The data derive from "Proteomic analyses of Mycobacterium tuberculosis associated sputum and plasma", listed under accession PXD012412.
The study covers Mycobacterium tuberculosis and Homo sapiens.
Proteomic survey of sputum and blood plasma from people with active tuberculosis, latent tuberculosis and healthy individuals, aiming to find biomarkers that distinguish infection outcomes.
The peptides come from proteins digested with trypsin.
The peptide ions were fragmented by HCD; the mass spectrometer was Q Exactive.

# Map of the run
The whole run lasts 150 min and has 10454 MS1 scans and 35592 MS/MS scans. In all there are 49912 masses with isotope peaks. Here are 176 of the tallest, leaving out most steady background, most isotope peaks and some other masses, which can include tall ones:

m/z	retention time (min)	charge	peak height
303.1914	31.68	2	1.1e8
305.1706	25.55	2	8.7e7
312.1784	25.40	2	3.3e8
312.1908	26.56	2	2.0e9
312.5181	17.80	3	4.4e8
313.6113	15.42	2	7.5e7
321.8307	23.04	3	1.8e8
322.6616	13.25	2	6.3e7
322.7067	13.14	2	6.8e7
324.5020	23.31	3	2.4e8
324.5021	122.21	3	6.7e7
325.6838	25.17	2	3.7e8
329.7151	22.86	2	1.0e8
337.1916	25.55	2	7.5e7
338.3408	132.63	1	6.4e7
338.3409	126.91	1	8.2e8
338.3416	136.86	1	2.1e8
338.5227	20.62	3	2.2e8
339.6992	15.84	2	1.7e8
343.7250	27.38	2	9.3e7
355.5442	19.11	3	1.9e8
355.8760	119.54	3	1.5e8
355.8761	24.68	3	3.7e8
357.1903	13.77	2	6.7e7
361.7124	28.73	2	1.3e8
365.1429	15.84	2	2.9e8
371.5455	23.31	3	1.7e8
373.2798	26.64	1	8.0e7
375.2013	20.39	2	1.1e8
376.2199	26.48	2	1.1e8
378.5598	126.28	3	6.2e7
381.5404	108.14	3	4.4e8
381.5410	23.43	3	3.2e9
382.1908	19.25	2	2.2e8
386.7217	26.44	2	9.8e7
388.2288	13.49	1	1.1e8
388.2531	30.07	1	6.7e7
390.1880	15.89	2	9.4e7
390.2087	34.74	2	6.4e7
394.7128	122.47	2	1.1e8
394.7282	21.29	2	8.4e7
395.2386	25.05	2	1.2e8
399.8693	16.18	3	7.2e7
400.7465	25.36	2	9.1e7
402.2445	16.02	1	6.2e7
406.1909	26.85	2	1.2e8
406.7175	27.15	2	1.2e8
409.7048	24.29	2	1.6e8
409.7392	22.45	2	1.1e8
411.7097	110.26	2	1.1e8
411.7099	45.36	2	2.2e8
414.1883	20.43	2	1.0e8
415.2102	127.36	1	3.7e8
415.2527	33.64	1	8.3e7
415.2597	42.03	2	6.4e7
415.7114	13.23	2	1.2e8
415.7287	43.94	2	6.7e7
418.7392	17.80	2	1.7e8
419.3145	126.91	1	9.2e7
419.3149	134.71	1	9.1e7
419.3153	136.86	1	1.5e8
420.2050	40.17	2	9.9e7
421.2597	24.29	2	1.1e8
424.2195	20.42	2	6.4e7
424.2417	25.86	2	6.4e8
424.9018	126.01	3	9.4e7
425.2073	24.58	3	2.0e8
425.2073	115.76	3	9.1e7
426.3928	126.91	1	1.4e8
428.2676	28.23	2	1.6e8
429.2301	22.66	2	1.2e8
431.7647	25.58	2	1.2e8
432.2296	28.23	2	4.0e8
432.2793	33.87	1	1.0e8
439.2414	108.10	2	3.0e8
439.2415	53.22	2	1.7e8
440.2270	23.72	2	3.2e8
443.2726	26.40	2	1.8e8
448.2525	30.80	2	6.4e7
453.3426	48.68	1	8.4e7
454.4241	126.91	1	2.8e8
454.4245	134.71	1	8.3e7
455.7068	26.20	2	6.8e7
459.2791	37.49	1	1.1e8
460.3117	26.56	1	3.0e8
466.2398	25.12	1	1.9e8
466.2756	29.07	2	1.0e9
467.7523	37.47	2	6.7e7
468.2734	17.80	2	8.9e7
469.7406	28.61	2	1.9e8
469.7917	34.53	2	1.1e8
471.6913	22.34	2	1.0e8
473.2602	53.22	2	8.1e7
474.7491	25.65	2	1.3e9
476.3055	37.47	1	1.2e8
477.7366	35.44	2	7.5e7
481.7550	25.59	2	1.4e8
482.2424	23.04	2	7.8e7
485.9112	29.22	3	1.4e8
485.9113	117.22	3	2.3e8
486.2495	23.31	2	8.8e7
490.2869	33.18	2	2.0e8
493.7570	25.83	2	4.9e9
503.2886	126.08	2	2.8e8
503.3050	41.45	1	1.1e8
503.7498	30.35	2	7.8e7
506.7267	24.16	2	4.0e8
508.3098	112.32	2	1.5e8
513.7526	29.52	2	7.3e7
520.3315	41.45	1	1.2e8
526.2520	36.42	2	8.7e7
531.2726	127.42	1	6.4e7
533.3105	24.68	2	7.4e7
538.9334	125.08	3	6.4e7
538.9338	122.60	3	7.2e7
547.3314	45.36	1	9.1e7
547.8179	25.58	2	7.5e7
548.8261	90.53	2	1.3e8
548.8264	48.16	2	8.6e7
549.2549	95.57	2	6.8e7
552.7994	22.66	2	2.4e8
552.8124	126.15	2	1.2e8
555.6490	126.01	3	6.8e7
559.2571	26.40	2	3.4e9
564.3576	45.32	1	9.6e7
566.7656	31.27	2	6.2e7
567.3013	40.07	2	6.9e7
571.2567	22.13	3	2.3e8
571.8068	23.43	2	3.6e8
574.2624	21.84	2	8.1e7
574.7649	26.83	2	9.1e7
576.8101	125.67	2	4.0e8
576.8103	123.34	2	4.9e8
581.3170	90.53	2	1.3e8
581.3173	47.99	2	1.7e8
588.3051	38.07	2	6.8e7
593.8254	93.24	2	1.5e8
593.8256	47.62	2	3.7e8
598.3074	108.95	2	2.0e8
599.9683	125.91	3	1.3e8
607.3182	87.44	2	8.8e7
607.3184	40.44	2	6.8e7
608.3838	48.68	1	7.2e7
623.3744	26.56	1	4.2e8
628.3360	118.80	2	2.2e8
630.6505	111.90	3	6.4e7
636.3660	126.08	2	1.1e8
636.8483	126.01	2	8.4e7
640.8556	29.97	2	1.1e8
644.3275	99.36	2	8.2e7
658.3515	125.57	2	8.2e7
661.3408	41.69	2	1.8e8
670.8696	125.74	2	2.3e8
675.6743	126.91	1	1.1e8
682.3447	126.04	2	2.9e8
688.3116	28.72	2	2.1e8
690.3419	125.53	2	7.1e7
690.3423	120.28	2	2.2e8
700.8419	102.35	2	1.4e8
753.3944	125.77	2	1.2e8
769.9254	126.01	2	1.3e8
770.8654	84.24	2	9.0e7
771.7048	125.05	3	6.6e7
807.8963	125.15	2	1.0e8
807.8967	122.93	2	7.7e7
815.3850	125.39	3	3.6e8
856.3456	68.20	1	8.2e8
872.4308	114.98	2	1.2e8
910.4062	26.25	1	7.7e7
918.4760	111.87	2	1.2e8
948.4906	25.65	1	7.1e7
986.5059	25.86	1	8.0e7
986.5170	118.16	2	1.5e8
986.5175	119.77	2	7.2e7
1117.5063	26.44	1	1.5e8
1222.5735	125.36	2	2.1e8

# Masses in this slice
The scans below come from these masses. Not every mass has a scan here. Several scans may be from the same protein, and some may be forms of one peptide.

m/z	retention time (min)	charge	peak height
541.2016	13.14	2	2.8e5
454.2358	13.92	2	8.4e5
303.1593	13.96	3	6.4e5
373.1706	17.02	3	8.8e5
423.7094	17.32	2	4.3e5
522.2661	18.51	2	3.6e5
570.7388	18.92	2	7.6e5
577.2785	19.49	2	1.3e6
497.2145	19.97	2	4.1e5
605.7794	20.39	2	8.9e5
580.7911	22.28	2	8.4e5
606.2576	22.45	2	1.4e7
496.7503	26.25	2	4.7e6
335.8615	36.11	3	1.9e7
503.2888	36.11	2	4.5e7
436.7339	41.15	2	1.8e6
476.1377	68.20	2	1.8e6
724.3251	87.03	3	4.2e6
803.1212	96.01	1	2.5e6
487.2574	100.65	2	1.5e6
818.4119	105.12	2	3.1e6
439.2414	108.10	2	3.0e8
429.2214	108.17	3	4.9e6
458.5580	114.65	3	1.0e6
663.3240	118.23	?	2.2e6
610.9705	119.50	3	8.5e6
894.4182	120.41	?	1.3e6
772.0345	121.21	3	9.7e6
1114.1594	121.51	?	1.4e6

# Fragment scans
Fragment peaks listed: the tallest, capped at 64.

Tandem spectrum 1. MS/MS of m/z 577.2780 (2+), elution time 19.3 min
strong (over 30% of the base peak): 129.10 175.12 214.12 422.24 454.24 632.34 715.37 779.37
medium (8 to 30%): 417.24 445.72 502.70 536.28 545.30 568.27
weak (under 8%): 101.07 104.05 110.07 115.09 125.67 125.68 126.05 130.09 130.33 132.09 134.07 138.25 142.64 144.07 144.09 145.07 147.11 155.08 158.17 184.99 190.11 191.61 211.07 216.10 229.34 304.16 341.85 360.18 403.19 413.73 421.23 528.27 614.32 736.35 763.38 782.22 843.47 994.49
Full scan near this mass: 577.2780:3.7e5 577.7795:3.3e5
Peptide: TC[+57.0215]KMSQLER with an M+1 precursor - 99%
Peak labels:
101.07 → Imm-Q
104.05 → Imm-M
175.12 → y1
304.16 → y2
417.24 → y3
528.27 → y4-NH3
545.30 → y4
614.32 → y5-H2O
632.34 → y5
763.38 → y6

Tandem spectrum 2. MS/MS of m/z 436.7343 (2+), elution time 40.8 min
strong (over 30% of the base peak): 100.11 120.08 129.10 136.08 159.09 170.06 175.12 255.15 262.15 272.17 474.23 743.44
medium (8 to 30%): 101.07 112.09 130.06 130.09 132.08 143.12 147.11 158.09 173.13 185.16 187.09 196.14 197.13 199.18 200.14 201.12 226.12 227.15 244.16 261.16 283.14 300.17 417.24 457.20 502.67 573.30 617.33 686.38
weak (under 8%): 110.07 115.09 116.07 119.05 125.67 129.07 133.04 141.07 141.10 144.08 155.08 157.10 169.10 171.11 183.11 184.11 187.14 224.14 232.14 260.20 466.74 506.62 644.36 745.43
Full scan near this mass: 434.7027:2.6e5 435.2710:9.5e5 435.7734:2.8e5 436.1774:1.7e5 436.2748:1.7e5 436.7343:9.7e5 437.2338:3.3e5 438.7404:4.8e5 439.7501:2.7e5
Peptide: WLVPDSR - 99%
Peak labels:
112.09 → Imm-R-NH3
158.09 → y1-NH3
159.09 → Imm-W
175.12 → y1
262.15 → y2
272.17 → a2
300.17 → b2
457.20 → y4-NH3
474.23 → y4
573.30 → y5
686.38 → y6

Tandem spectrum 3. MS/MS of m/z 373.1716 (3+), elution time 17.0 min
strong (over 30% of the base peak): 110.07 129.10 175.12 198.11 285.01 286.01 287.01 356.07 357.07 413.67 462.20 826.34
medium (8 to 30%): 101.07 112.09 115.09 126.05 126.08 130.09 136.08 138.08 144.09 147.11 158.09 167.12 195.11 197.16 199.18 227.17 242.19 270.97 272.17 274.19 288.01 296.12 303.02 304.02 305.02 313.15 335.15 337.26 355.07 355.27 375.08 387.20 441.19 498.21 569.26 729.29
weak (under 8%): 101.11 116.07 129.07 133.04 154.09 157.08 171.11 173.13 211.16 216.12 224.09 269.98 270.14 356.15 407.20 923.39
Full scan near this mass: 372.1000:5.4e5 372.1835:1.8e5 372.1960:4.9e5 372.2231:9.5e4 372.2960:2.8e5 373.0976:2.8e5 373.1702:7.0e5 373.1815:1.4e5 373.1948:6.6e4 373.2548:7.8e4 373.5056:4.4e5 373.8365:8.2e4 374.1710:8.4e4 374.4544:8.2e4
Peptide: PPPPC[+57.0215]C[+57.0215]HPR - 99%
Peak labels:
110.07 → Imm-H
112.09 → Imm-R-NH3
133.04 → Imm-C(cam)
158.09 → y1-NH3
167.12 → a2
175.12 → y1
195.11 → b2
272.17 → y2
413.67 → y6 2+
462.20 → y7 2+
569.26 → y4
729.29 → y5
826.34 → y6

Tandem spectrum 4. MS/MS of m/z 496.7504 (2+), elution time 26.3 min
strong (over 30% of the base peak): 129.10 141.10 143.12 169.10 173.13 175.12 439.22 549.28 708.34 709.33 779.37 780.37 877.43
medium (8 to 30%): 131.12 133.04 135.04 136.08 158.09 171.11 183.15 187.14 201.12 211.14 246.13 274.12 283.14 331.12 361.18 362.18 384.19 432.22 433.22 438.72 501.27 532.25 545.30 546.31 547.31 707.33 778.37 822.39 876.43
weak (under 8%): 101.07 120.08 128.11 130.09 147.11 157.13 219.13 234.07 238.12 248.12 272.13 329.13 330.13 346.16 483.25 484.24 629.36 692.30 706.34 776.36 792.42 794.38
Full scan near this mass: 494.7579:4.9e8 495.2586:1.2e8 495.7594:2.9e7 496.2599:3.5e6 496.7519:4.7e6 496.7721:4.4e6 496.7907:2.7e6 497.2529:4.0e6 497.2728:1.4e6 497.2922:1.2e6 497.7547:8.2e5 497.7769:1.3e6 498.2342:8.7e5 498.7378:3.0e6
Peptide: AVLC[+57.0215]PYNR - 45%; alternatively something else - 55%
Peak labels:
133.04 → Imm-C(cam)
136.08 → Imm-Y
143.12 → a2
158.09 → y1-NH3
171.11 → b2
175.12 → y1
272.13 → y2-NH3
532.25 → y4-NH3
549.28 → y4
822.39 → y6

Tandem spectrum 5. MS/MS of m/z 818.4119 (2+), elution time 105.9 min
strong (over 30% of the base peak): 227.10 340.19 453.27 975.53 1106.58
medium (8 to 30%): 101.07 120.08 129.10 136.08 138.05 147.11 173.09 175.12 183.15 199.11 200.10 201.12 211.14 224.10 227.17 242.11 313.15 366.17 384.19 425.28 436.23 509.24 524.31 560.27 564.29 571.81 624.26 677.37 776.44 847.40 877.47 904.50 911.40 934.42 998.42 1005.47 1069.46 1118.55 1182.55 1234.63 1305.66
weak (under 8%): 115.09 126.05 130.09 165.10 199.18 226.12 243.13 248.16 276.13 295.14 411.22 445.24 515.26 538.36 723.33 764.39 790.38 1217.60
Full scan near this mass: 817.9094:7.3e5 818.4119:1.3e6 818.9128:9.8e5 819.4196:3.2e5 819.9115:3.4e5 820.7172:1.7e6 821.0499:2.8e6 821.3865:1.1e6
Peptide: GTTAAQMAQVLQFNR - 99%
Peak labels:
101.07 → Imm-Q
120.08 → Imm-F
175.12 → y1
242.11 → b3-H2O
313.15 → b4-H2O
384.19 → b5-H2O
436.23 → y3
564.29 → y4
677.37 → y5
776.44 → y6
904.50 → y7
975.53 → y8
1106.58 → y9
1217.60 → y10-NH3
1234.63 → y10
1305.66 → y11

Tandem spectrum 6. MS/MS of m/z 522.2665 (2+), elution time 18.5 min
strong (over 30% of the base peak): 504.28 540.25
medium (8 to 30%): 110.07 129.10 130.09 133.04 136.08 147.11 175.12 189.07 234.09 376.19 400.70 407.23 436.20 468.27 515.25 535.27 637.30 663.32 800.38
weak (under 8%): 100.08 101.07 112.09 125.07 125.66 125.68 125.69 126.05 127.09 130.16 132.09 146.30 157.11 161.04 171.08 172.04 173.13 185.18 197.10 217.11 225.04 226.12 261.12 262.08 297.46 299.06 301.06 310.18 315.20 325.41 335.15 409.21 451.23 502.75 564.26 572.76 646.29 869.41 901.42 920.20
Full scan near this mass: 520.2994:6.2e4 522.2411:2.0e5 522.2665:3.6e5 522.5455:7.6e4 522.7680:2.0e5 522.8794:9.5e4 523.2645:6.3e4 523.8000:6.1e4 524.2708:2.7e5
Peptide: RGPGGDPPYK - 80%; alternatively something else - 20%
Peak labels:
112.09 → Imm-R-NH3
129.10 → y1-H2O
130.09 → y1-NH3
136.08 → Imm-Y
147.11 → y1
197.10 → b2-NH3
261.12 → int(PY)
310.18 → y2
407.23 → y3
504.28 → y4
540.25 → b6
637.30 → b7
869.41 → y9-H2O

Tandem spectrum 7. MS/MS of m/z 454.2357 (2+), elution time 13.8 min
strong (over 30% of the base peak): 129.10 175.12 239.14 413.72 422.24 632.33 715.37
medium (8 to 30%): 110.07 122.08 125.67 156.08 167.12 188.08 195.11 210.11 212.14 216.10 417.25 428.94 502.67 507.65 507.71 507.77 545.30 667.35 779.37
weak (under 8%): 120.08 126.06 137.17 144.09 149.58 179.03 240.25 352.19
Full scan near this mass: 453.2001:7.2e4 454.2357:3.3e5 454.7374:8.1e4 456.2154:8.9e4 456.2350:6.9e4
Peptide: KM[+15.9949]SQLER - 99%
Peak labels:
175.12 → y1
212.14 → b2-CH4SO
417.25 → y3
422.24 → p-CH4SO 2+
545.30 → y4
632.33 → y5
715.37 → y6-CH4SO
779.37 → y6

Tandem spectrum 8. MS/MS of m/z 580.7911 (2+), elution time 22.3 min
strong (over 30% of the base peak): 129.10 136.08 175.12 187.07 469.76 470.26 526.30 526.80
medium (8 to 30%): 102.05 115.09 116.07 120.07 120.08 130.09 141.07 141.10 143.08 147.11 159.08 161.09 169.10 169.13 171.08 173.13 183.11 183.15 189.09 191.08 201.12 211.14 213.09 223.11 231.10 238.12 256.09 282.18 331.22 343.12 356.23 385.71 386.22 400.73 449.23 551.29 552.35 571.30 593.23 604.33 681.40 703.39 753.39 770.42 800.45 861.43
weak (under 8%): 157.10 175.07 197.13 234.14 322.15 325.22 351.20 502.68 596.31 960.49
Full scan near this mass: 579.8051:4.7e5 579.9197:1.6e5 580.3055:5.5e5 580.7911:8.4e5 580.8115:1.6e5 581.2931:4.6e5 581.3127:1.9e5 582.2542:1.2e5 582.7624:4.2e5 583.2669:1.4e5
Peptide: ADSSPVKAGVET - 90%
Peak labels:
102.05 → y1-H2O
120.07 → y1
159.08 → a2
187.07 → b2
231.10 → y2-H2O
256.09 → b3-H2O
343.12 → b4-H2O
400.73 → y8 2+
604.33 → y6
703.39 → y7
800.45 → y8

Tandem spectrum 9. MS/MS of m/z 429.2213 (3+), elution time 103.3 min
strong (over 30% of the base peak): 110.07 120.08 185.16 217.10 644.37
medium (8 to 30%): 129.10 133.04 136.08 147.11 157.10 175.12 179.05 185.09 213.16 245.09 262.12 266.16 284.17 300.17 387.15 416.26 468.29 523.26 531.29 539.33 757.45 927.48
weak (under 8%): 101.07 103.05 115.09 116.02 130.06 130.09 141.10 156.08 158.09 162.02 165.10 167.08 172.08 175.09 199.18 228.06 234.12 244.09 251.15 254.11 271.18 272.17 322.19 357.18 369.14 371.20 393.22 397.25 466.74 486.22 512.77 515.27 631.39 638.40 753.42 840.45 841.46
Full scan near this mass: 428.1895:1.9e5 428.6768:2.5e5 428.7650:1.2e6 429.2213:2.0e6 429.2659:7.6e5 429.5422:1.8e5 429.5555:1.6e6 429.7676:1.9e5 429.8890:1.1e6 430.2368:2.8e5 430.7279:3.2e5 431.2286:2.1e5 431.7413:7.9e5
Peptide: FNPSSDVAALHK - 99%
Peak labels:
110.07 → Imm-H
120.08 → Imm-F
129.10 → y1-H2O
130.09 → y1-NH3
147.11 → y1
234.12 → a2
245.09 → b2-NH3
262.12 → b2
266.16 → y2-H2O
284.17 → y2
322.19 → int(ALH)
357.18 → int(DVAA)
387.15 → int(PSSD)
393.22 → int(AALH)
397.25 → y3
468.29 → y4
486.22 → int(PSSDV)
512.77 → y10 2+
539.33 → y5
753.42 → y7
840.45 → y8
927.48 → y9

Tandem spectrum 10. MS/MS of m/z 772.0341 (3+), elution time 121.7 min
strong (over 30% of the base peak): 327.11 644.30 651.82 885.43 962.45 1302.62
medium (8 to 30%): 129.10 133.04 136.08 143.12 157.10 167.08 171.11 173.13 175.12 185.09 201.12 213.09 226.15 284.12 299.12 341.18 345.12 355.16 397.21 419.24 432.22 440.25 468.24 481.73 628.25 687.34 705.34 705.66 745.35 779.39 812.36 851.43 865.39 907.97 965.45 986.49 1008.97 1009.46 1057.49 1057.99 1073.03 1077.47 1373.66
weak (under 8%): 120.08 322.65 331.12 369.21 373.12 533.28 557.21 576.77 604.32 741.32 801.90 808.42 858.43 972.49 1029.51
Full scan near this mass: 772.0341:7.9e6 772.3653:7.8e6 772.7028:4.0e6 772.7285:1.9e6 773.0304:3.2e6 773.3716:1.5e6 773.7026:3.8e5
Peptide: LSPSC[+57.0215]PDALAPKDPC[+57.0215]TANPFR - 99%
Peak labels:
120.08 → Imm-F
133.04 → Imm-C(cam)
157.10 → int(SP-CO)
167.08 → int(SP-H2O)
173.13 → a2
175.12 → y1
185.09 → int(SP)
201.12 → b2
213.09 → int(PD)
226.15 → int(PK)
284.12 → int(PDA)
327.11 → int(PSC[+57.0215]-H2O)
341.18 → int(PKD)
345.12 → int(PSC[+57.0215])
373.12 → int(C[+57.0215]PD)
397.21 → int(PDAL)
419.24 → y3
468.24 → int(PDALA)
481.73 → y8 2+
533.28 → y4
604.32 → y5
651.82 → y11 2+
687.34 → y12 2+
779.39 → y14 2+
865.39 → y7
885.43 → y16 2+
962.45 → y8
965.45 → y17 2+
1008.97 → y18 2+
1009.46 → y18 2+ isotope
1057.49 → y19 2+
1057.99 → y19 2+ isotope
1077.47 → y9
1302.62 → y11
1373.66 → y12

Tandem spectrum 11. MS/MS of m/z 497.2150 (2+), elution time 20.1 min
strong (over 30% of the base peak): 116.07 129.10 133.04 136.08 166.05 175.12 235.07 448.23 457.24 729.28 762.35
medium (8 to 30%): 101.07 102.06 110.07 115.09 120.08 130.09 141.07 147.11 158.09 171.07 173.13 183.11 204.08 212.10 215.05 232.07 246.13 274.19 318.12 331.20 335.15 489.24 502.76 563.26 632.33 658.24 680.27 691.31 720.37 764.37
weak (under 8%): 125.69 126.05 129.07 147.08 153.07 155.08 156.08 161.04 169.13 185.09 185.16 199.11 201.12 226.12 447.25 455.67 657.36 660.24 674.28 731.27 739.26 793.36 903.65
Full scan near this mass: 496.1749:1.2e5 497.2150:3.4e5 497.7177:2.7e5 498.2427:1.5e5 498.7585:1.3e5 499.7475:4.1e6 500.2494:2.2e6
Peptide: AC[+57.0215]AQDLC[+57.0215]R - 99%
Peak labels:
101.07 → Imm-Q
133.04 → Imm-C(cam)
158.09 → y1-NH3
175.12 → y1
204.08 → a2
232.07 → b2
318.12 → y2-NH3
335.15 → y2
448.23 → y3
563.26 → y4
691.31 → y5
762.35 → y6

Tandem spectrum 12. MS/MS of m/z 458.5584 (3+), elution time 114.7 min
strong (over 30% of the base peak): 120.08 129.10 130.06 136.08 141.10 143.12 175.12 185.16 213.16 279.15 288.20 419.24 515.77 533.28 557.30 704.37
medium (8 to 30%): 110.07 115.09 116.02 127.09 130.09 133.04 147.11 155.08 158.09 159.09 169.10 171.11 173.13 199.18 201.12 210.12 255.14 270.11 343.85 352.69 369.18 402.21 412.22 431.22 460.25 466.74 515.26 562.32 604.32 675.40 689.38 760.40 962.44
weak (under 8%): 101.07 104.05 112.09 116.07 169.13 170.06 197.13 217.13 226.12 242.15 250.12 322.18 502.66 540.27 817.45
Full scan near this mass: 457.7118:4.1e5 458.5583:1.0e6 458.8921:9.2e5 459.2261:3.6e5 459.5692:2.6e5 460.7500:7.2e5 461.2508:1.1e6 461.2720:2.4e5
Against scan 10, this peptide measures about 940.43 Da lighter. Shared peaks include scan 10's y1, y3, y4, y5 and y8.
Peptide: APKDPC[+57.0215]TANPFR - 99%
Peak labels:
112.09 → Imm-R-NH3
120.08 → Imm-F
133.04 → Imm-C(cam)
141.10 → a2
158.09 → y1-NH3
169.10 → b2
175.12 → y1
210.12 → y3 2+
255.14 → b5 2+
322.18 → y2
402.21 → y3-NH3
412.22 → b4
419.24 → y3
533.28 → y4
604.32 → y5
962.44 → y8

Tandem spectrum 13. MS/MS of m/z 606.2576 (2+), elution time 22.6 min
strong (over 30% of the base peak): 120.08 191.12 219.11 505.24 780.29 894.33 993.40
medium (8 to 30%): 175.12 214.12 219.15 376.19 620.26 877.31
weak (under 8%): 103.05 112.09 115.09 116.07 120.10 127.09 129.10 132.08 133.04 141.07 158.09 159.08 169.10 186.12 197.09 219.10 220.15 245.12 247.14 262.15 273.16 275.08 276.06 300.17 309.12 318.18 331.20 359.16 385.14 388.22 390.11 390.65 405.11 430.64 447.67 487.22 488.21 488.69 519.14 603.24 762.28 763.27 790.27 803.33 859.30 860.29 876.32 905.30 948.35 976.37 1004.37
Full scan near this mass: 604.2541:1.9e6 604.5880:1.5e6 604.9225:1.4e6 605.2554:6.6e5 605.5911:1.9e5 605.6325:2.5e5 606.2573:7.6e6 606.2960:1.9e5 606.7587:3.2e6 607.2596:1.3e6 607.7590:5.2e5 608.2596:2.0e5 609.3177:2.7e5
Peptide: AFVNC[+57.0215]DENSR - 99%
Peak labels:
112.09 → Imm-R-NH3
120.08 → Imm-F
133.04 → Imm-C(cam)
158.09 → y1-NH3
175.12 → y1
186.12 → int(VN-CO)
191.12 → a2
214.12 → int(VN)
219.11 → b2
245.12 → y2-NH3
247.14 → int(FV)
262.15 → y2
275.08 → int(NC[+57.0215])
276.06 → int(C[+57.0215]D)
300.17 → b3-H2O
318.18 → b3
359.16 → y3-NH3
376.19 → y3
390.11 → int(NC[+57.0215]D)
390.65 → y6 2+
405.11 → int(C[+57.0215]DE)
447.67 → y7 2+
487.22 → y4-H2O
488.21 → y4-NH3
488.69 → y8-NH3 2+
505.24 → y4
603.24 → y5-NH3
620.26 → y5
762.28 → y6-H2O
763.27 → y6-NH3
780.29 → y6
876.32 → y7-H2O
877.31 → y7-NH3
894.33 → y7
976.37 → y8-NH3
993.40 → y8

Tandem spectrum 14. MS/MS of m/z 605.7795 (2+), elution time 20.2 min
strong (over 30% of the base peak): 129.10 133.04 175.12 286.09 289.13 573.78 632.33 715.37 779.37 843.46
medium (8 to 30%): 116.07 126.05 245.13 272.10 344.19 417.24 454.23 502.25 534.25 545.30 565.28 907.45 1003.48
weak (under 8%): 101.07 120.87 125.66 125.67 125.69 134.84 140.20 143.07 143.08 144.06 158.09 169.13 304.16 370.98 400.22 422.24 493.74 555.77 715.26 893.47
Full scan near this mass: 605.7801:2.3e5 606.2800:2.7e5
Against scan 7, this peptide measures about 303.09 Da heavier. The peaks in common include that scan's y1, y3, y4, y5 and y6.
Peptide: [+42.0106]-TC[+57.0215]KM[+15.9949]SQLER - 99%
Peak labels:
101.07 → Imm-Q
116.07 → a1
133.04 → Imm-C(cam)
144.06 → b1
158.09 → y1-NH3
175.12 → y1
286.09 → b2-H2O
304.16 → y2
400.22 → y3-NH3
417.24 → y3
422.24 → y7-CH4SO 2+
454.23 → y7 2+
502.25 → y8-CH4SO 2+
534.25 → y8 2+
545.30 → y4
573.78 → p-CH4SO 2+
632.33 → y5
715.37 → y6-CH4SO
779.37 → y6
843.46 → y7-CH4SO

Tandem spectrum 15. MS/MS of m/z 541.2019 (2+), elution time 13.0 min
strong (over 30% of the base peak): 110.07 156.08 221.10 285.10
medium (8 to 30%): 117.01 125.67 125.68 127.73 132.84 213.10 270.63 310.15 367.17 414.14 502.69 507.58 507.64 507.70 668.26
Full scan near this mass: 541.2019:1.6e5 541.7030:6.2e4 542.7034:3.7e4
Peptide: M[+15.9949]HEGDEGPGH - 85%; alternatively MH[+15.9949]EGDEGPGH - 15%
These differ only in where the modification sits.
Peak labels (first sequence):
110.07 → Imm-H
156.08 → y1
213.10 → y2
221.10 → b2-CH4SO
285.10 → b2
310.15 → y3
367.17 → y4
414.14 → b3
668.26 → y7

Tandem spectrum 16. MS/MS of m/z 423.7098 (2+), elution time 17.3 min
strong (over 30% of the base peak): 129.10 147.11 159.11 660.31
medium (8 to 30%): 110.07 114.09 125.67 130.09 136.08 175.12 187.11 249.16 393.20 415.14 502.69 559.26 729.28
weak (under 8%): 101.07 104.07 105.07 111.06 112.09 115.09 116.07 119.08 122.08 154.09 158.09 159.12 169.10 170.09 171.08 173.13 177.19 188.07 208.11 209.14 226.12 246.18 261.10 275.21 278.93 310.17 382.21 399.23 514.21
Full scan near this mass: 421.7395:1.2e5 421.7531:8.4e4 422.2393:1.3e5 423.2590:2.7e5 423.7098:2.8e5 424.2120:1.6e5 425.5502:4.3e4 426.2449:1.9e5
Peptide: SVTC[+57.0215]H[+15.9949]VK - 90%
Peak labels:
110.07 → Imm-H
129.10 → y1-H2O
130.09 → y1-NH3
147.11 → y1
159.11 → a2
169.10 → b2-H2O
187.11 → b2
246.18 → y2
382.21 → y3-NH3
399.23 → y3
415.14 → int(TC[+57.0215]H[+15.9949])
559.26 → y4
660.31 → y5

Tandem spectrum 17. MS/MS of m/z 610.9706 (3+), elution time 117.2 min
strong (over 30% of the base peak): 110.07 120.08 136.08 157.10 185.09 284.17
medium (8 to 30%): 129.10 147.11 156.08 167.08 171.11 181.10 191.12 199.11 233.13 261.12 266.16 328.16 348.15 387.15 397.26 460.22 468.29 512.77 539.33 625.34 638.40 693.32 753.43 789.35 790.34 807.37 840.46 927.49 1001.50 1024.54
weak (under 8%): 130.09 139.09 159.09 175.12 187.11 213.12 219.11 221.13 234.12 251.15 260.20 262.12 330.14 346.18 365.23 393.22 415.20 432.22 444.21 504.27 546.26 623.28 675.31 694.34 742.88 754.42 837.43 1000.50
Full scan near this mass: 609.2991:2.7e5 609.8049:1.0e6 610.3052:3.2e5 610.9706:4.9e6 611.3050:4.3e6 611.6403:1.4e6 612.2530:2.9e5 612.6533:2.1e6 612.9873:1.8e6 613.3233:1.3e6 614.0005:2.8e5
Against scan 9, the neutral mass is about 545.25 Da heavier. Shared peaks include that scan's y2, y3, y4, y5, y7, y8, y9 and y10 2+. Moved by the same mass: that scan's b2 to 807.37 (b7 here).
Peptide: SPYPTFNPSSDVAALHK - 99%
Peak labels:
110.07 → Imm-H
120.08 → Imm-F
129.10 → y1-H2O
130.09 → y1-NH3
136.08 → Imm-Y
147.11 → y1
157.10 → a2
167.08 → b2-H2O
171.11 → int(VA)
181.10 → int(PT-H2O)
185.09 → b2
199.11 → int(PT)
233.13 → int(PY-CO)
234.12 → int(FN-CO)
251.15 → int(LH)
261.12 → int(PY)
262.12 → int(FN)
266.16 → y2-H2O
284.17 → y2
328.16 → int(PTF-H2O)
330.14 → b3-H2O
346.18 → int(PTF)
348.15 → b3
387.15 → int(PSSD)
393.22 → int(AALH)
397.26 → y3
460.22 → int(PTFN)
468.29 → y4
504.27 → y10-NH3 2+
512.77 → y10 2+
539.33 → y5
546.26 → b5
638.40 → y6
675.31 → b6-H2O
693.32 → b6
753.43 → y7
789.35 → b7-H2O
790.34 → b7-NH3
807.37 → b7
840.46 → y8
927.49 → y9
1024.54 → y10

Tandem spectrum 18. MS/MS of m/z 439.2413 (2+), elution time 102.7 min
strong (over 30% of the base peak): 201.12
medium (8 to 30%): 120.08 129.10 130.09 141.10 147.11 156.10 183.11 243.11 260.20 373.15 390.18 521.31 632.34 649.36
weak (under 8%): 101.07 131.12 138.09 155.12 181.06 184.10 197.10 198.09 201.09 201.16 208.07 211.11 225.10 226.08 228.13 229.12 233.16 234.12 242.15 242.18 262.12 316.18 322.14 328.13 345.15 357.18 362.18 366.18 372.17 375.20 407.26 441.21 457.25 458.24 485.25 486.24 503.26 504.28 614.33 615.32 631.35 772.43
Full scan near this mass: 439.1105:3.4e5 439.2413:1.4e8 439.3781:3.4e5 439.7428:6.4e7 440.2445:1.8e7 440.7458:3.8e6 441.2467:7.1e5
Peptide: DLQNFLK - 99%
Peak labels:
101.07 → Imm-Q
120.08 → Imm-F
129.10 → y1-H2O
130.09 → y1-NH3
147.11 → y1
201.12 → a2
211.11 → b2-H2O
229.12 → b2
234.12 → int(NF-CO)
242.15 → int(LQ)
242.18 → y2-H2O
243.11 → int(QN)
260.20 → y2
262.12 → int(NF)
375.20 → int(NFL)
390.18 → int(QNF)
407.26 → y3
503.26 → int(LQNF)
504.28 → y4-NH3
521.31 → y4
632.34 → y5-NH3
649.36 → y5

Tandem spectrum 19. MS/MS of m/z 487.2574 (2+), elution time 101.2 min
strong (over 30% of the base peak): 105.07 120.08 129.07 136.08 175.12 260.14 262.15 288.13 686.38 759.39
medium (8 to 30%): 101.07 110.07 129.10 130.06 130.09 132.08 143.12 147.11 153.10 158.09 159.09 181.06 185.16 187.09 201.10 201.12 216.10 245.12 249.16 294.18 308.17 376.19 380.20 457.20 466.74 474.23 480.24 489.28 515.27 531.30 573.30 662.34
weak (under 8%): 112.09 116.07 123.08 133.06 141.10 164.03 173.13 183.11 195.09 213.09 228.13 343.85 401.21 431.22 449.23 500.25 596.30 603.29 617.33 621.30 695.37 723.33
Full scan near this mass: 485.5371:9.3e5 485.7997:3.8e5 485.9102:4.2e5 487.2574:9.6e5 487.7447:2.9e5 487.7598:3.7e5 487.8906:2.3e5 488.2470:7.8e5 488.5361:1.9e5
Compared with scan 2, the neutral mass is about 101.05 Da heavier. Recurring here: that scan's y1, y2, y4, y5 and y6. Moved by the same mass: that scan's b2 to 401.21 (b3 here).
Peptide: TWLVPDSR - 99%
Peak labels:
112.09 → Imm-R-NH3
158.09 → y1-NH3
159.09 → Imm-W
175.12 → y1
245.12 → y2-NH3
260.14 → a2
262.15 → y2
288.13 → b2
401.21 → b3
457.20 → y4-NH3
474.23 → y4
573.30 → y5
686.38 → y6

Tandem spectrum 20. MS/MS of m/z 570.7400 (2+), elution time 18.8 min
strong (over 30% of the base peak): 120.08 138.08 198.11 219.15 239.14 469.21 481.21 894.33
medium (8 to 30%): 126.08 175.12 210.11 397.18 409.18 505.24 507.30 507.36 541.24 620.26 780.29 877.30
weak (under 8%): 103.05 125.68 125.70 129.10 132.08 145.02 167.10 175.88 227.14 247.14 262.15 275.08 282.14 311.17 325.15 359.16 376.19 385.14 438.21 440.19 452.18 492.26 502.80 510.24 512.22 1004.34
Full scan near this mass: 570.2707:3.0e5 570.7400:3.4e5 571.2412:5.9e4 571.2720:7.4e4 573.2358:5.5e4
Compared with scan 13, the neutral mass is about 71.04 Da lighter. Recurring here: that scan's y1, y2, y3, y4, y5, y6 and y7. Moved by the same mass: that scan's b3 to 247.14 (b2 here).
Peptide: FVNC[+57.0215]DENSR - 99%
Peak labels:
120.08 → Imm-F
175.12 → y1
219.15 → a2
247.14 → b2
262.15 → y2
275.08 → int(NC[+57.0215])
359.16 → y3-NH3
376.19 → y3
505.24 → y4
620.26 → y5
780.29 → y6
877.30 → y7-NH3
894.33 → y7

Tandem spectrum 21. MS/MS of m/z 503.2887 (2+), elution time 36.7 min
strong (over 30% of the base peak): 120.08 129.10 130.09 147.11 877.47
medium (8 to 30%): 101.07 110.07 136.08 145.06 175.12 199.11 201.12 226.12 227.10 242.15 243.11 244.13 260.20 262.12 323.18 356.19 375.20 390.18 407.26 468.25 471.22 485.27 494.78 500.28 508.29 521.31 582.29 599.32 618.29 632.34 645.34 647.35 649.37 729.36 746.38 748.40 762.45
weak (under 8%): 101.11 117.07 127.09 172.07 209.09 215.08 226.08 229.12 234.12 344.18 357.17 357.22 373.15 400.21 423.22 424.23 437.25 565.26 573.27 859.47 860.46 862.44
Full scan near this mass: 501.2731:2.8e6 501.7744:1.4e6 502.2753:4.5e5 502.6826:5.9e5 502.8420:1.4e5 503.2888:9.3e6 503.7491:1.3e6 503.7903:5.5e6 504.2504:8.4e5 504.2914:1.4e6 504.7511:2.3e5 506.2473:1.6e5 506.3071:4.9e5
Relative to scan 18, this peptide measures about 128.09 Da heavier. The peaks in common include scan 18's y1, y2, y3, y4 and y5. Moved by the same mass: scan 18's b2 to 357.22 (b3 here).
Peptide: KDLQNFLK - 99%
Peak labels:
101.07 → Imm-Q
101.11 → a1
120.08 → Imm-F
129.10 → y1-H2O
130.09 → y1-NH3
147.11 → y1
201.12 → int(DL-CO)
226.12 → b2-H2O
227.10 → b2-NH3
229.12 → int(DL)
234.12 → int(NF-CO)
242.15 → int(LQ)
243.11 → int(QN)
244.13 → b2
260.20 → y2
262.12 → int(NF)
356.19 → int(LQN)
357.22 → b3
375.20 → int(NFL)
390.18 → int(QNF)
407.26 → y3
468.25 → b4-NH3
471.22 → int(DLQN)
485.27 → b4
494.78 → p-NH3 2+
521.31 → y4
582.29 → b5-NH3
599.32 → b5
632.34 → y5-NH3
649.37 → y5
729.36 → b6-NH3
746.38 → b6
762.45 → y6
859.47 → b7
860.46 → y7-NH3
877.47 → y7

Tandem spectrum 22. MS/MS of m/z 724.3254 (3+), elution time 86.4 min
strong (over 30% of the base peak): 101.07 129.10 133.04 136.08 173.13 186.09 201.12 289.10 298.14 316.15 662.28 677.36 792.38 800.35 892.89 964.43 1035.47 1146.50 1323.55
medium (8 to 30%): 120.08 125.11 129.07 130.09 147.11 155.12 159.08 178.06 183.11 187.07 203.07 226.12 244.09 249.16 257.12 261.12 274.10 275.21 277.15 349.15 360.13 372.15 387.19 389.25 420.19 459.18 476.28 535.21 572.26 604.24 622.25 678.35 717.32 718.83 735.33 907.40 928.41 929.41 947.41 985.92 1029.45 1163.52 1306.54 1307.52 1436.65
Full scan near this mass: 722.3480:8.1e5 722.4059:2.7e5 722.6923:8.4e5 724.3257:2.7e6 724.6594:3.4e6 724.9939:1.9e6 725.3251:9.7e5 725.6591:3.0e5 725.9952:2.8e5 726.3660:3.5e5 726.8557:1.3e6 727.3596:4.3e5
Peptide: LSDAGQYLC[+57.0215]QAGDDSNSNKK - 99%
Peak labels:
101.07 → Imm-Q
129.07 → int(AG)
129.10 → y1-H2O
130.09 → y1-NH3
133.04 → Imm-C(cam)
136.08 → Imm-Y
147.11 → y1
159.08 → int(DA-CO)
173.13 → a2
183.11 → b2-H2O
186.09 → int(GQ)
187.07 → int(DA)
201.12 → b2
203.07 → int(SD)
244.09 → int(DAG)
249.16 → int(YL-CO)
257.12 → int(AGQ)
274.10 → int(SDA)
275.21 → y2
277.15 → int(YL)
289.10 → int(C[+57.0215]Q)
298.14 → b3-H2O
316.15 → b3
349.15 → int(GQY)
360.13 → int(C[+57.0215]QA)
372.15 → int(DAGQ)
387.19 → b4
389.25 → y3
420.19 → int(AGQY)
476.28 → y4
572.26 → b6
662.28 → y12 2+
677.36 → y6
717.32 → b7-H2O
718.83 → y13 2+
735.33 → b7
792.38 → y7
800.35 → y14 2+
892.89 → y16 2+
907.40 → y8
928.41 → y17 2+
947.41 → y9-NH3
964.43 → y9
985.92 → y18 2+
1029.45 → y19 2+
1035.47 → y10
1146.50 → y11-NH3
1163.52 → y11
1306.54 → y12-NH3
1323.55 → y12
1436.65 → y13

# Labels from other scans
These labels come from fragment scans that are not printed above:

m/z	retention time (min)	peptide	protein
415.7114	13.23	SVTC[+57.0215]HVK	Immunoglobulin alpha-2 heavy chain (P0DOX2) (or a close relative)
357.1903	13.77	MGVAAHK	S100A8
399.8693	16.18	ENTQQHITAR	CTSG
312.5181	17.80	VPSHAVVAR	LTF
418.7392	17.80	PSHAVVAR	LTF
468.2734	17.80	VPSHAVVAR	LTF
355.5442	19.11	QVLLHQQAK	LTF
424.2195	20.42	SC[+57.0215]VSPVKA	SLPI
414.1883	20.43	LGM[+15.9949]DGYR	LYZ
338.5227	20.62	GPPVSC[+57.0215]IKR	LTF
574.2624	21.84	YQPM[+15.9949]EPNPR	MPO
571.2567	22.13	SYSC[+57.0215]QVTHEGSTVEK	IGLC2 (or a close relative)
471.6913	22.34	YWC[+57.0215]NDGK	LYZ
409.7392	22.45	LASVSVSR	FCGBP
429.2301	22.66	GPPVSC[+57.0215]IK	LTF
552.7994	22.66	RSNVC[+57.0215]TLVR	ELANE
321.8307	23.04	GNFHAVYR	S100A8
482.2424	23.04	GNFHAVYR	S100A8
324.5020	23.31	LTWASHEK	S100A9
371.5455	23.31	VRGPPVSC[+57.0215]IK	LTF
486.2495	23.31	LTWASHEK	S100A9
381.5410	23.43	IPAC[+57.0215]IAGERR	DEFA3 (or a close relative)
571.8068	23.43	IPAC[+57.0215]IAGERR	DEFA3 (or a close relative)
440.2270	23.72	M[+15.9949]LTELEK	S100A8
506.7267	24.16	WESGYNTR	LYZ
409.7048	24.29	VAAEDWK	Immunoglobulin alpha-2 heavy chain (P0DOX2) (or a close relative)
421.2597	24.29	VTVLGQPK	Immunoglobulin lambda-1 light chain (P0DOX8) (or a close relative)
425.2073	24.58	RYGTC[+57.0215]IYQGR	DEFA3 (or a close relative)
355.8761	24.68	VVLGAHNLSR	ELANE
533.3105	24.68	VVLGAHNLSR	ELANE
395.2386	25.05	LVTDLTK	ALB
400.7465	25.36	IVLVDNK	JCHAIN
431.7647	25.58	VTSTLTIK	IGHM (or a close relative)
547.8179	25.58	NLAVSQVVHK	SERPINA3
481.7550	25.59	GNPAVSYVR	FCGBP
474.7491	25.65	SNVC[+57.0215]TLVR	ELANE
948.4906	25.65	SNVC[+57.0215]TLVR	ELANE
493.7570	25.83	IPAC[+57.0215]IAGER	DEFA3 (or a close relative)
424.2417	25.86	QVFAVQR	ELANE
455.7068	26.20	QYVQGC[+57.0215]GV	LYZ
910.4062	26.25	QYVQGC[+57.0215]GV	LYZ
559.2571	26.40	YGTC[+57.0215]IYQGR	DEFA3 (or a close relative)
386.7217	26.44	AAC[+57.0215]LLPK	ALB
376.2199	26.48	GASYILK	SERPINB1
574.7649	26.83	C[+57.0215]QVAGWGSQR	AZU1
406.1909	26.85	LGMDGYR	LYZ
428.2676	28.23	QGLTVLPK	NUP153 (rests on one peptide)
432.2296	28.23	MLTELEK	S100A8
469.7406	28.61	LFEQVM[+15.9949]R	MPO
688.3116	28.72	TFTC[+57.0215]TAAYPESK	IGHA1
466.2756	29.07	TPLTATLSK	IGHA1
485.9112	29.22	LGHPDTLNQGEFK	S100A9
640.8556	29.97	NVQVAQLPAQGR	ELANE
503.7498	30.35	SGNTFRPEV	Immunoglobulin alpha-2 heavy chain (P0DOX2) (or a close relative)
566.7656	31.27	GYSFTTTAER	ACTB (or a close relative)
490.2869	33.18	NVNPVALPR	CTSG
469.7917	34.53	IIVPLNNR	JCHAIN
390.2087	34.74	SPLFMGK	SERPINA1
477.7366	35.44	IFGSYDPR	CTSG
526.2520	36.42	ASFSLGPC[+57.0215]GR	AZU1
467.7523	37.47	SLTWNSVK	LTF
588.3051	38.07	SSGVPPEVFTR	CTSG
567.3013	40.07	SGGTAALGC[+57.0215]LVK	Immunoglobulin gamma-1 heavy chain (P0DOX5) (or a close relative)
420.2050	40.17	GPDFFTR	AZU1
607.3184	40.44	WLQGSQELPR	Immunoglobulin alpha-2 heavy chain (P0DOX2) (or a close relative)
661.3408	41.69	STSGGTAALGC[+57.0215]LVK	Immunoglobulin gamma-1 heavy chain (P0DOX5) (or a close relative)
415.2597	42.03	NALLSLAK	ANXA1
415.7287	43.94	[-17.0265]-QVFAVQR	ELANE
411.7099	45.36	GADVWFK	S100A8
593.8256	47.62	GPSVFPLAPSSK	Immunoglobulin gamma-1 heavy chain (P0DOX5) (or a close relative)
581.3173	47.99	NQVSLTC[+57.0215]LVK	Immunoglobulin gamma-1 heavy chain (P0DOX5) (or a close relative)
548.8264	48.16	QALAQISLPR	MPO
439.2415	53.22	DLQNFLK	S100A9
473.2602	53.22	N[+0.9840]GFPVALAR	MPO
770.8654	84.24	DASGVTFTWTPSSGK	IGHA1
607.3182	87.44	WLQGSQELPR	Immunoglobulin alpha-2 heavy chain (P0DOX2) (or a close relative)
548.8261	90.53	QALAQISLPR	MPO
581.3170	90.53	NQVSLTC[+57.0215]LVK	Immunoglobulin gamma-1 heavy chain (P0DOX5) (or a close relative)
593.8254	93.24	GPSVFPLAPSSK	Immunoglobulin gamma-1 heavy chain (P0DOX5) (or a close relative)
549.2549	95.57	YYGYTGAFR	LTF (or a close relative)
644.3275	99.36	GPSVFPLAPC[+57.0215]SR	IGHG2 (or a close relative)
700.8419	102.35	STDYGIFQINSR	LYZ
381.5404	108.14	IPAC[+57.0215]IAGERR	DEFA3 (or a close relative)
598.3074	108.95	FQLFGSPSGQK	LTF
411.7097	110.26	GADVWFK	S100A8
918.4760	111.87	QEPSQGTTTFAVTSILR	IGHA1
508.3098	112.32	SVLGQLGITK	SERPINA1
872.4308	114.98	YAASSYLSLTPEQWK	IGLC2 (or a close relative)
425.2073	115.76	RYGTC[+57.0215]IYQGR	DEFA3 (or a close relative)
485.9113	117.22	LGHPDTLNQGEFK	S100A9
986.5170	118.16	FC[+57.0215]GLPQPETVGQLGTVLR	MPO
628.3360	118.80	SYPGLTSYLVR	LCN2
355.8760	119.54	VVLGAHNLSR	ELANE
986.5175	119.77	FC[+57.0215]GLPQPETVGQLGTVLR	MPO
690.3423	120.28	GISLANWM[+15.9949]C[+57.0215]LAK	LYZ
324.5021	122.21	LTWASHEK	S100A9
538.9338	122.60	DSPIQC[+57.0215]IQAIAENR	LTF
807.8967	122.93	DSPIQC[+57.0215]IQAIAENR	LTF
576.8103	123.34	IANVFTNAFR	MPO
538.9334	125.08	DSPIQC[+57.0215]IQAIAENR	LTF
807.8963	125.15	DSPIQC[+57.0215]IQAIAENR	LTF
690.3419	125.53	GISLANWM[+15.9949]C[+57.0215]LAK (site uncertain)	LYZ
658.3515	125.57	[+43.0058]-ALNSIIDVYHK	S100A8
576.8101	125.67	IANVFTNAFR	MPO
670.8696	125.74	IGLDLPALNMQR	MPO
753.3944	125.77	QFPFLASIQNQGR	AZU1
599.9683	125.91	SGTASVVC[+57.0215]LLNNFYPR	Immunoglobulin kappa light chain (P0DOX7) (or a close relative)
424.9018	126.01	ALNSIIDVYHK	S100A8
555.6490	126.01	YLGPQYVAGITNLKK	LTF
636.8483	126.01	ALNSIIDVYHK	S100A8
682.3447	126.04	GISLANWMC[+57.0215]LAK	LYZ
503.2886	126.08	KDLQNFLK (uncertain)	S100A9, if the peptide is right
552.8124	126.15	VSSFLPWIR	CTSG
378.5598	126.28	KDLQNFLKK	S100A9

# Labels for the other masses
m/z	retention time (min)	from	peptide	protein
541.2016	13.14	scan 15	M[+15.9949]HEGDEGPGH (site uncertain)	S100A9
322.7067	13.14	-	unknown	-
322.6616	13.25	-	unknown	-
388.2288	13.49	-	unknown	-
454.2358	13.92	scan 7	KM[+15.9949]SQLER	S100A9
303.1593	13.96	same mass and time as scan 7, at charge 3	KM[+15.9949]SQLER	S100A9
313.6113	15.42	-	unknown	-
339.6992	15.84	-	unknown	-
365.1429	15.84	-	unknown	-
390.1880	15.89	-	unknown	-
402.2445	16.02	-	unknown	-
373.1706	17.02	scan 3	PPPPC[+57.0215]C[+57.0215]HPR	Immunoglobulin alpha-2 heavy chain (P0DOX2) (or a close relative)
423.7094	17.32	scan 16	SVTC[+57.0215]H[+15.9949]VK	Immunoglobulin alpha-2 heavy chain (P0DOX2) (or a close relative)
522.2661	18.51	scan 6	RGPGGDPPYK (uncertain)	MUC5B, if the peptide is right
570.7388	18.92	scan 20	FVNC[+57.0215]DENSR	PIGR
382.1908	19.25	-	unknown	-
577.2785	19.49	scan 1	TC[+57.0215]KMSQLER with an M+1 precursor	S100A9
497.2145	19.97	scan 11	AC[+57.0215]AQDLC[+57.0215]R	MUC5B
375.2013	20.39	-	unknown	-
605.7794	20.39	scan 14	[+42.0106]-TC[+57.0215]KM[+15.9949]SQLER	S100A9
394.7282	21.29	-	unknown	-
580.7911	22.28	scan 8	ADSSPVKAGVET	IGLC2 (or a close relative)
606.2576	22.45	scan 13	AFVNC[+57.0215]DENSR	PIGR
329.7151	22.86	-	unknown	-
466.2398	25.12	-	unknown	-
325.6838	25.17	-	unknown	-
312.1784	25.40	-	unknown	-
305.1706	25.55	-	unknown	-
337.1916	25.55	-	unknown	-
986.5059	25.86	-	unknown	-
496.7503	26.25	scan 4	AVLC[+57.0215]PYNR (only a guess)	PIGR, if the peptide is right
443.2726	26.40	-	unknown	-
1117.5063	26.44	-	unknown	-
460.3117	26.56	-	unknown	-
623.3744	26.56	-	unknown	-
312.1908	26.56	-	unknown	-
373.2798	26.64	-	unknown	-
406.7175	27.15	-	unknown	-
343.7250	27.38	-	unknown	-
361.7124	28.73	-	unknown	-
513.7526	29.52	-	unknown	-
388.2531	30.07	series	likely a PEG-type polymer or detergent, in a series with steps of C2H4O	-
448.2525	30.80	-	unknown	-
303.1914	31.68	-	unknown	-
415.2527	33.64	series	likely a PEG-type polymer or detergent, in a series with steps of C2H4O	-
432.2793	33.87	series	likely a PEG-type polymer or detergent, in a series with steps of C2H4O	-
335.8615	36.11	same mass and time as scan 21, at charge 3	KDLQNFLK	S100A9
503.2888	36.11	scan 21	KDLQNFLK	S100A9
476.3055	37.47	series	likely a PEG-type polymer or detergent, in a series with steps of C2H4O	-
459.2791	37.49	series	likely a PEG-type polymer or detergent, in a series with steps of C2H4O	-
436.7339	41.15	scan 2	WLVPDSR	MUC5B
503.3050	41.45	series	likely a PEG-type polymer or detergent, in a series with steps of C2H4O	-
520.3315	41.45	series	likely a PEG-type polymer or detergent, in a series with steps of C2H4O	-
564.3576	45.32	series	likely a PEG-type polymer or detergent, in a series with steps of C2H4O	-
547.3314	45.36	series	likely a PEG-type polymer or detergent, in a series with steps of C2H4O	-
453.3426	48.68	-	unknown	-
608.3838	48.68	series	likely a PEG-type polymer or detergent, in a series with steps of C2H4O	-
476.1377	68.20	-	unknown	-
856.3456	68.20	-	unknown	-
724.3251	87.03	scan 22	LSDAGQYLC[+57.0215]QAGDDSNSNKK	PIGR
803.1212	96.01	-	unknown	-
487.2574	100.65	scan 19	TWLVPDSR	MUC5B
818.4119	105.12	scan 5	GTTAAQMAQVLQFNR	SERPINB10
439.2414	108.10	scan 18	DLQNFLK	S100A9
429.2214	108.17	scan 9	FNPSSDVAALHK	ANXA1
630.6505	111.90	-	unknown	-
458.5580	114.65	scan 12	APKDPC[+57.0215]TANPFR	MUC5B (or a close relative)
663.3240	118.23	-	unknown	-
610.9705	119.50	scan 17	SPYPTFNPSSDVAALHK	ANXA1
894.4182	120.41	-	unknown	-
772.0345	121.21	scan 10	LSPSC[+57.0215]PDALAPKDPC[+57.0215]TANPFR	MUC5B (or a close relative)
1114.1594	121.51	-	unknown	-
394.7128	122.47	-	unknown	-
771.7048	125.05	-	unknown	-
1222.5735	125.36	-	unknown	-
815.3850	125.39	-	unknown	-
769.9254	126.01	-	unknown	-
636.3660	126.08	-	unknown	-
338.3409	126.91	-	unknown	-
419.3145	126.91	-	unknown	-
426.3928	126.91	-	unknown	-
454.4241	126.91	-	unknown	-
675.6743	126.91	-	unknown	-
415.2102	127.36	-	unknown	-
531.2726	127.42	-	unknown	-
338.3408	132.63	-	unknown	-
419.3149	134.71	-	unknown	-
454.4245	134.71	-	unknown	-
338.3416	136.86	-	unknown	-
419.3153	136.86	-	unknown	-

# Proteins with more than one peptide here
- Scans 1, 7, 14, 15, 18 and 21: 5 peptides of Protein S100-A9 (S100A9, P06702). These scans cover residues 2-10, 43-50 and 94-103 of its 114 residues.
- Scans 2, 10, 11, 12 and 19: 5 peptides of Mucin-5B (MUC5B, Q9HC84). These scans cover residues 286-293, 1057-1077 and 5249-5256 of its 5762 residues. 2 of the peptides could also come from a close relative. Scan 6 may belong here too.
- Scans 3 and 16: 2 peptides of Immunoglobulin alpha-2 heavy chain (P0DOX2). These scans cover residues 197-203 and 220-228 of its 455 residues. Each could also come from a close relative.
- Scans 9 and 17: 2 peptides of Annexin A1 (ANXA1, P04083). These scans cover residues 37-53 of its 346 residues.
- Scans 13, 20 and 22: 3 peptides of Polymeric immunoglobulin receptor (PIGR, P01833). These scans cover residues 212-231 and 516-525 of its 764 residues. Scan 4 may belong here too.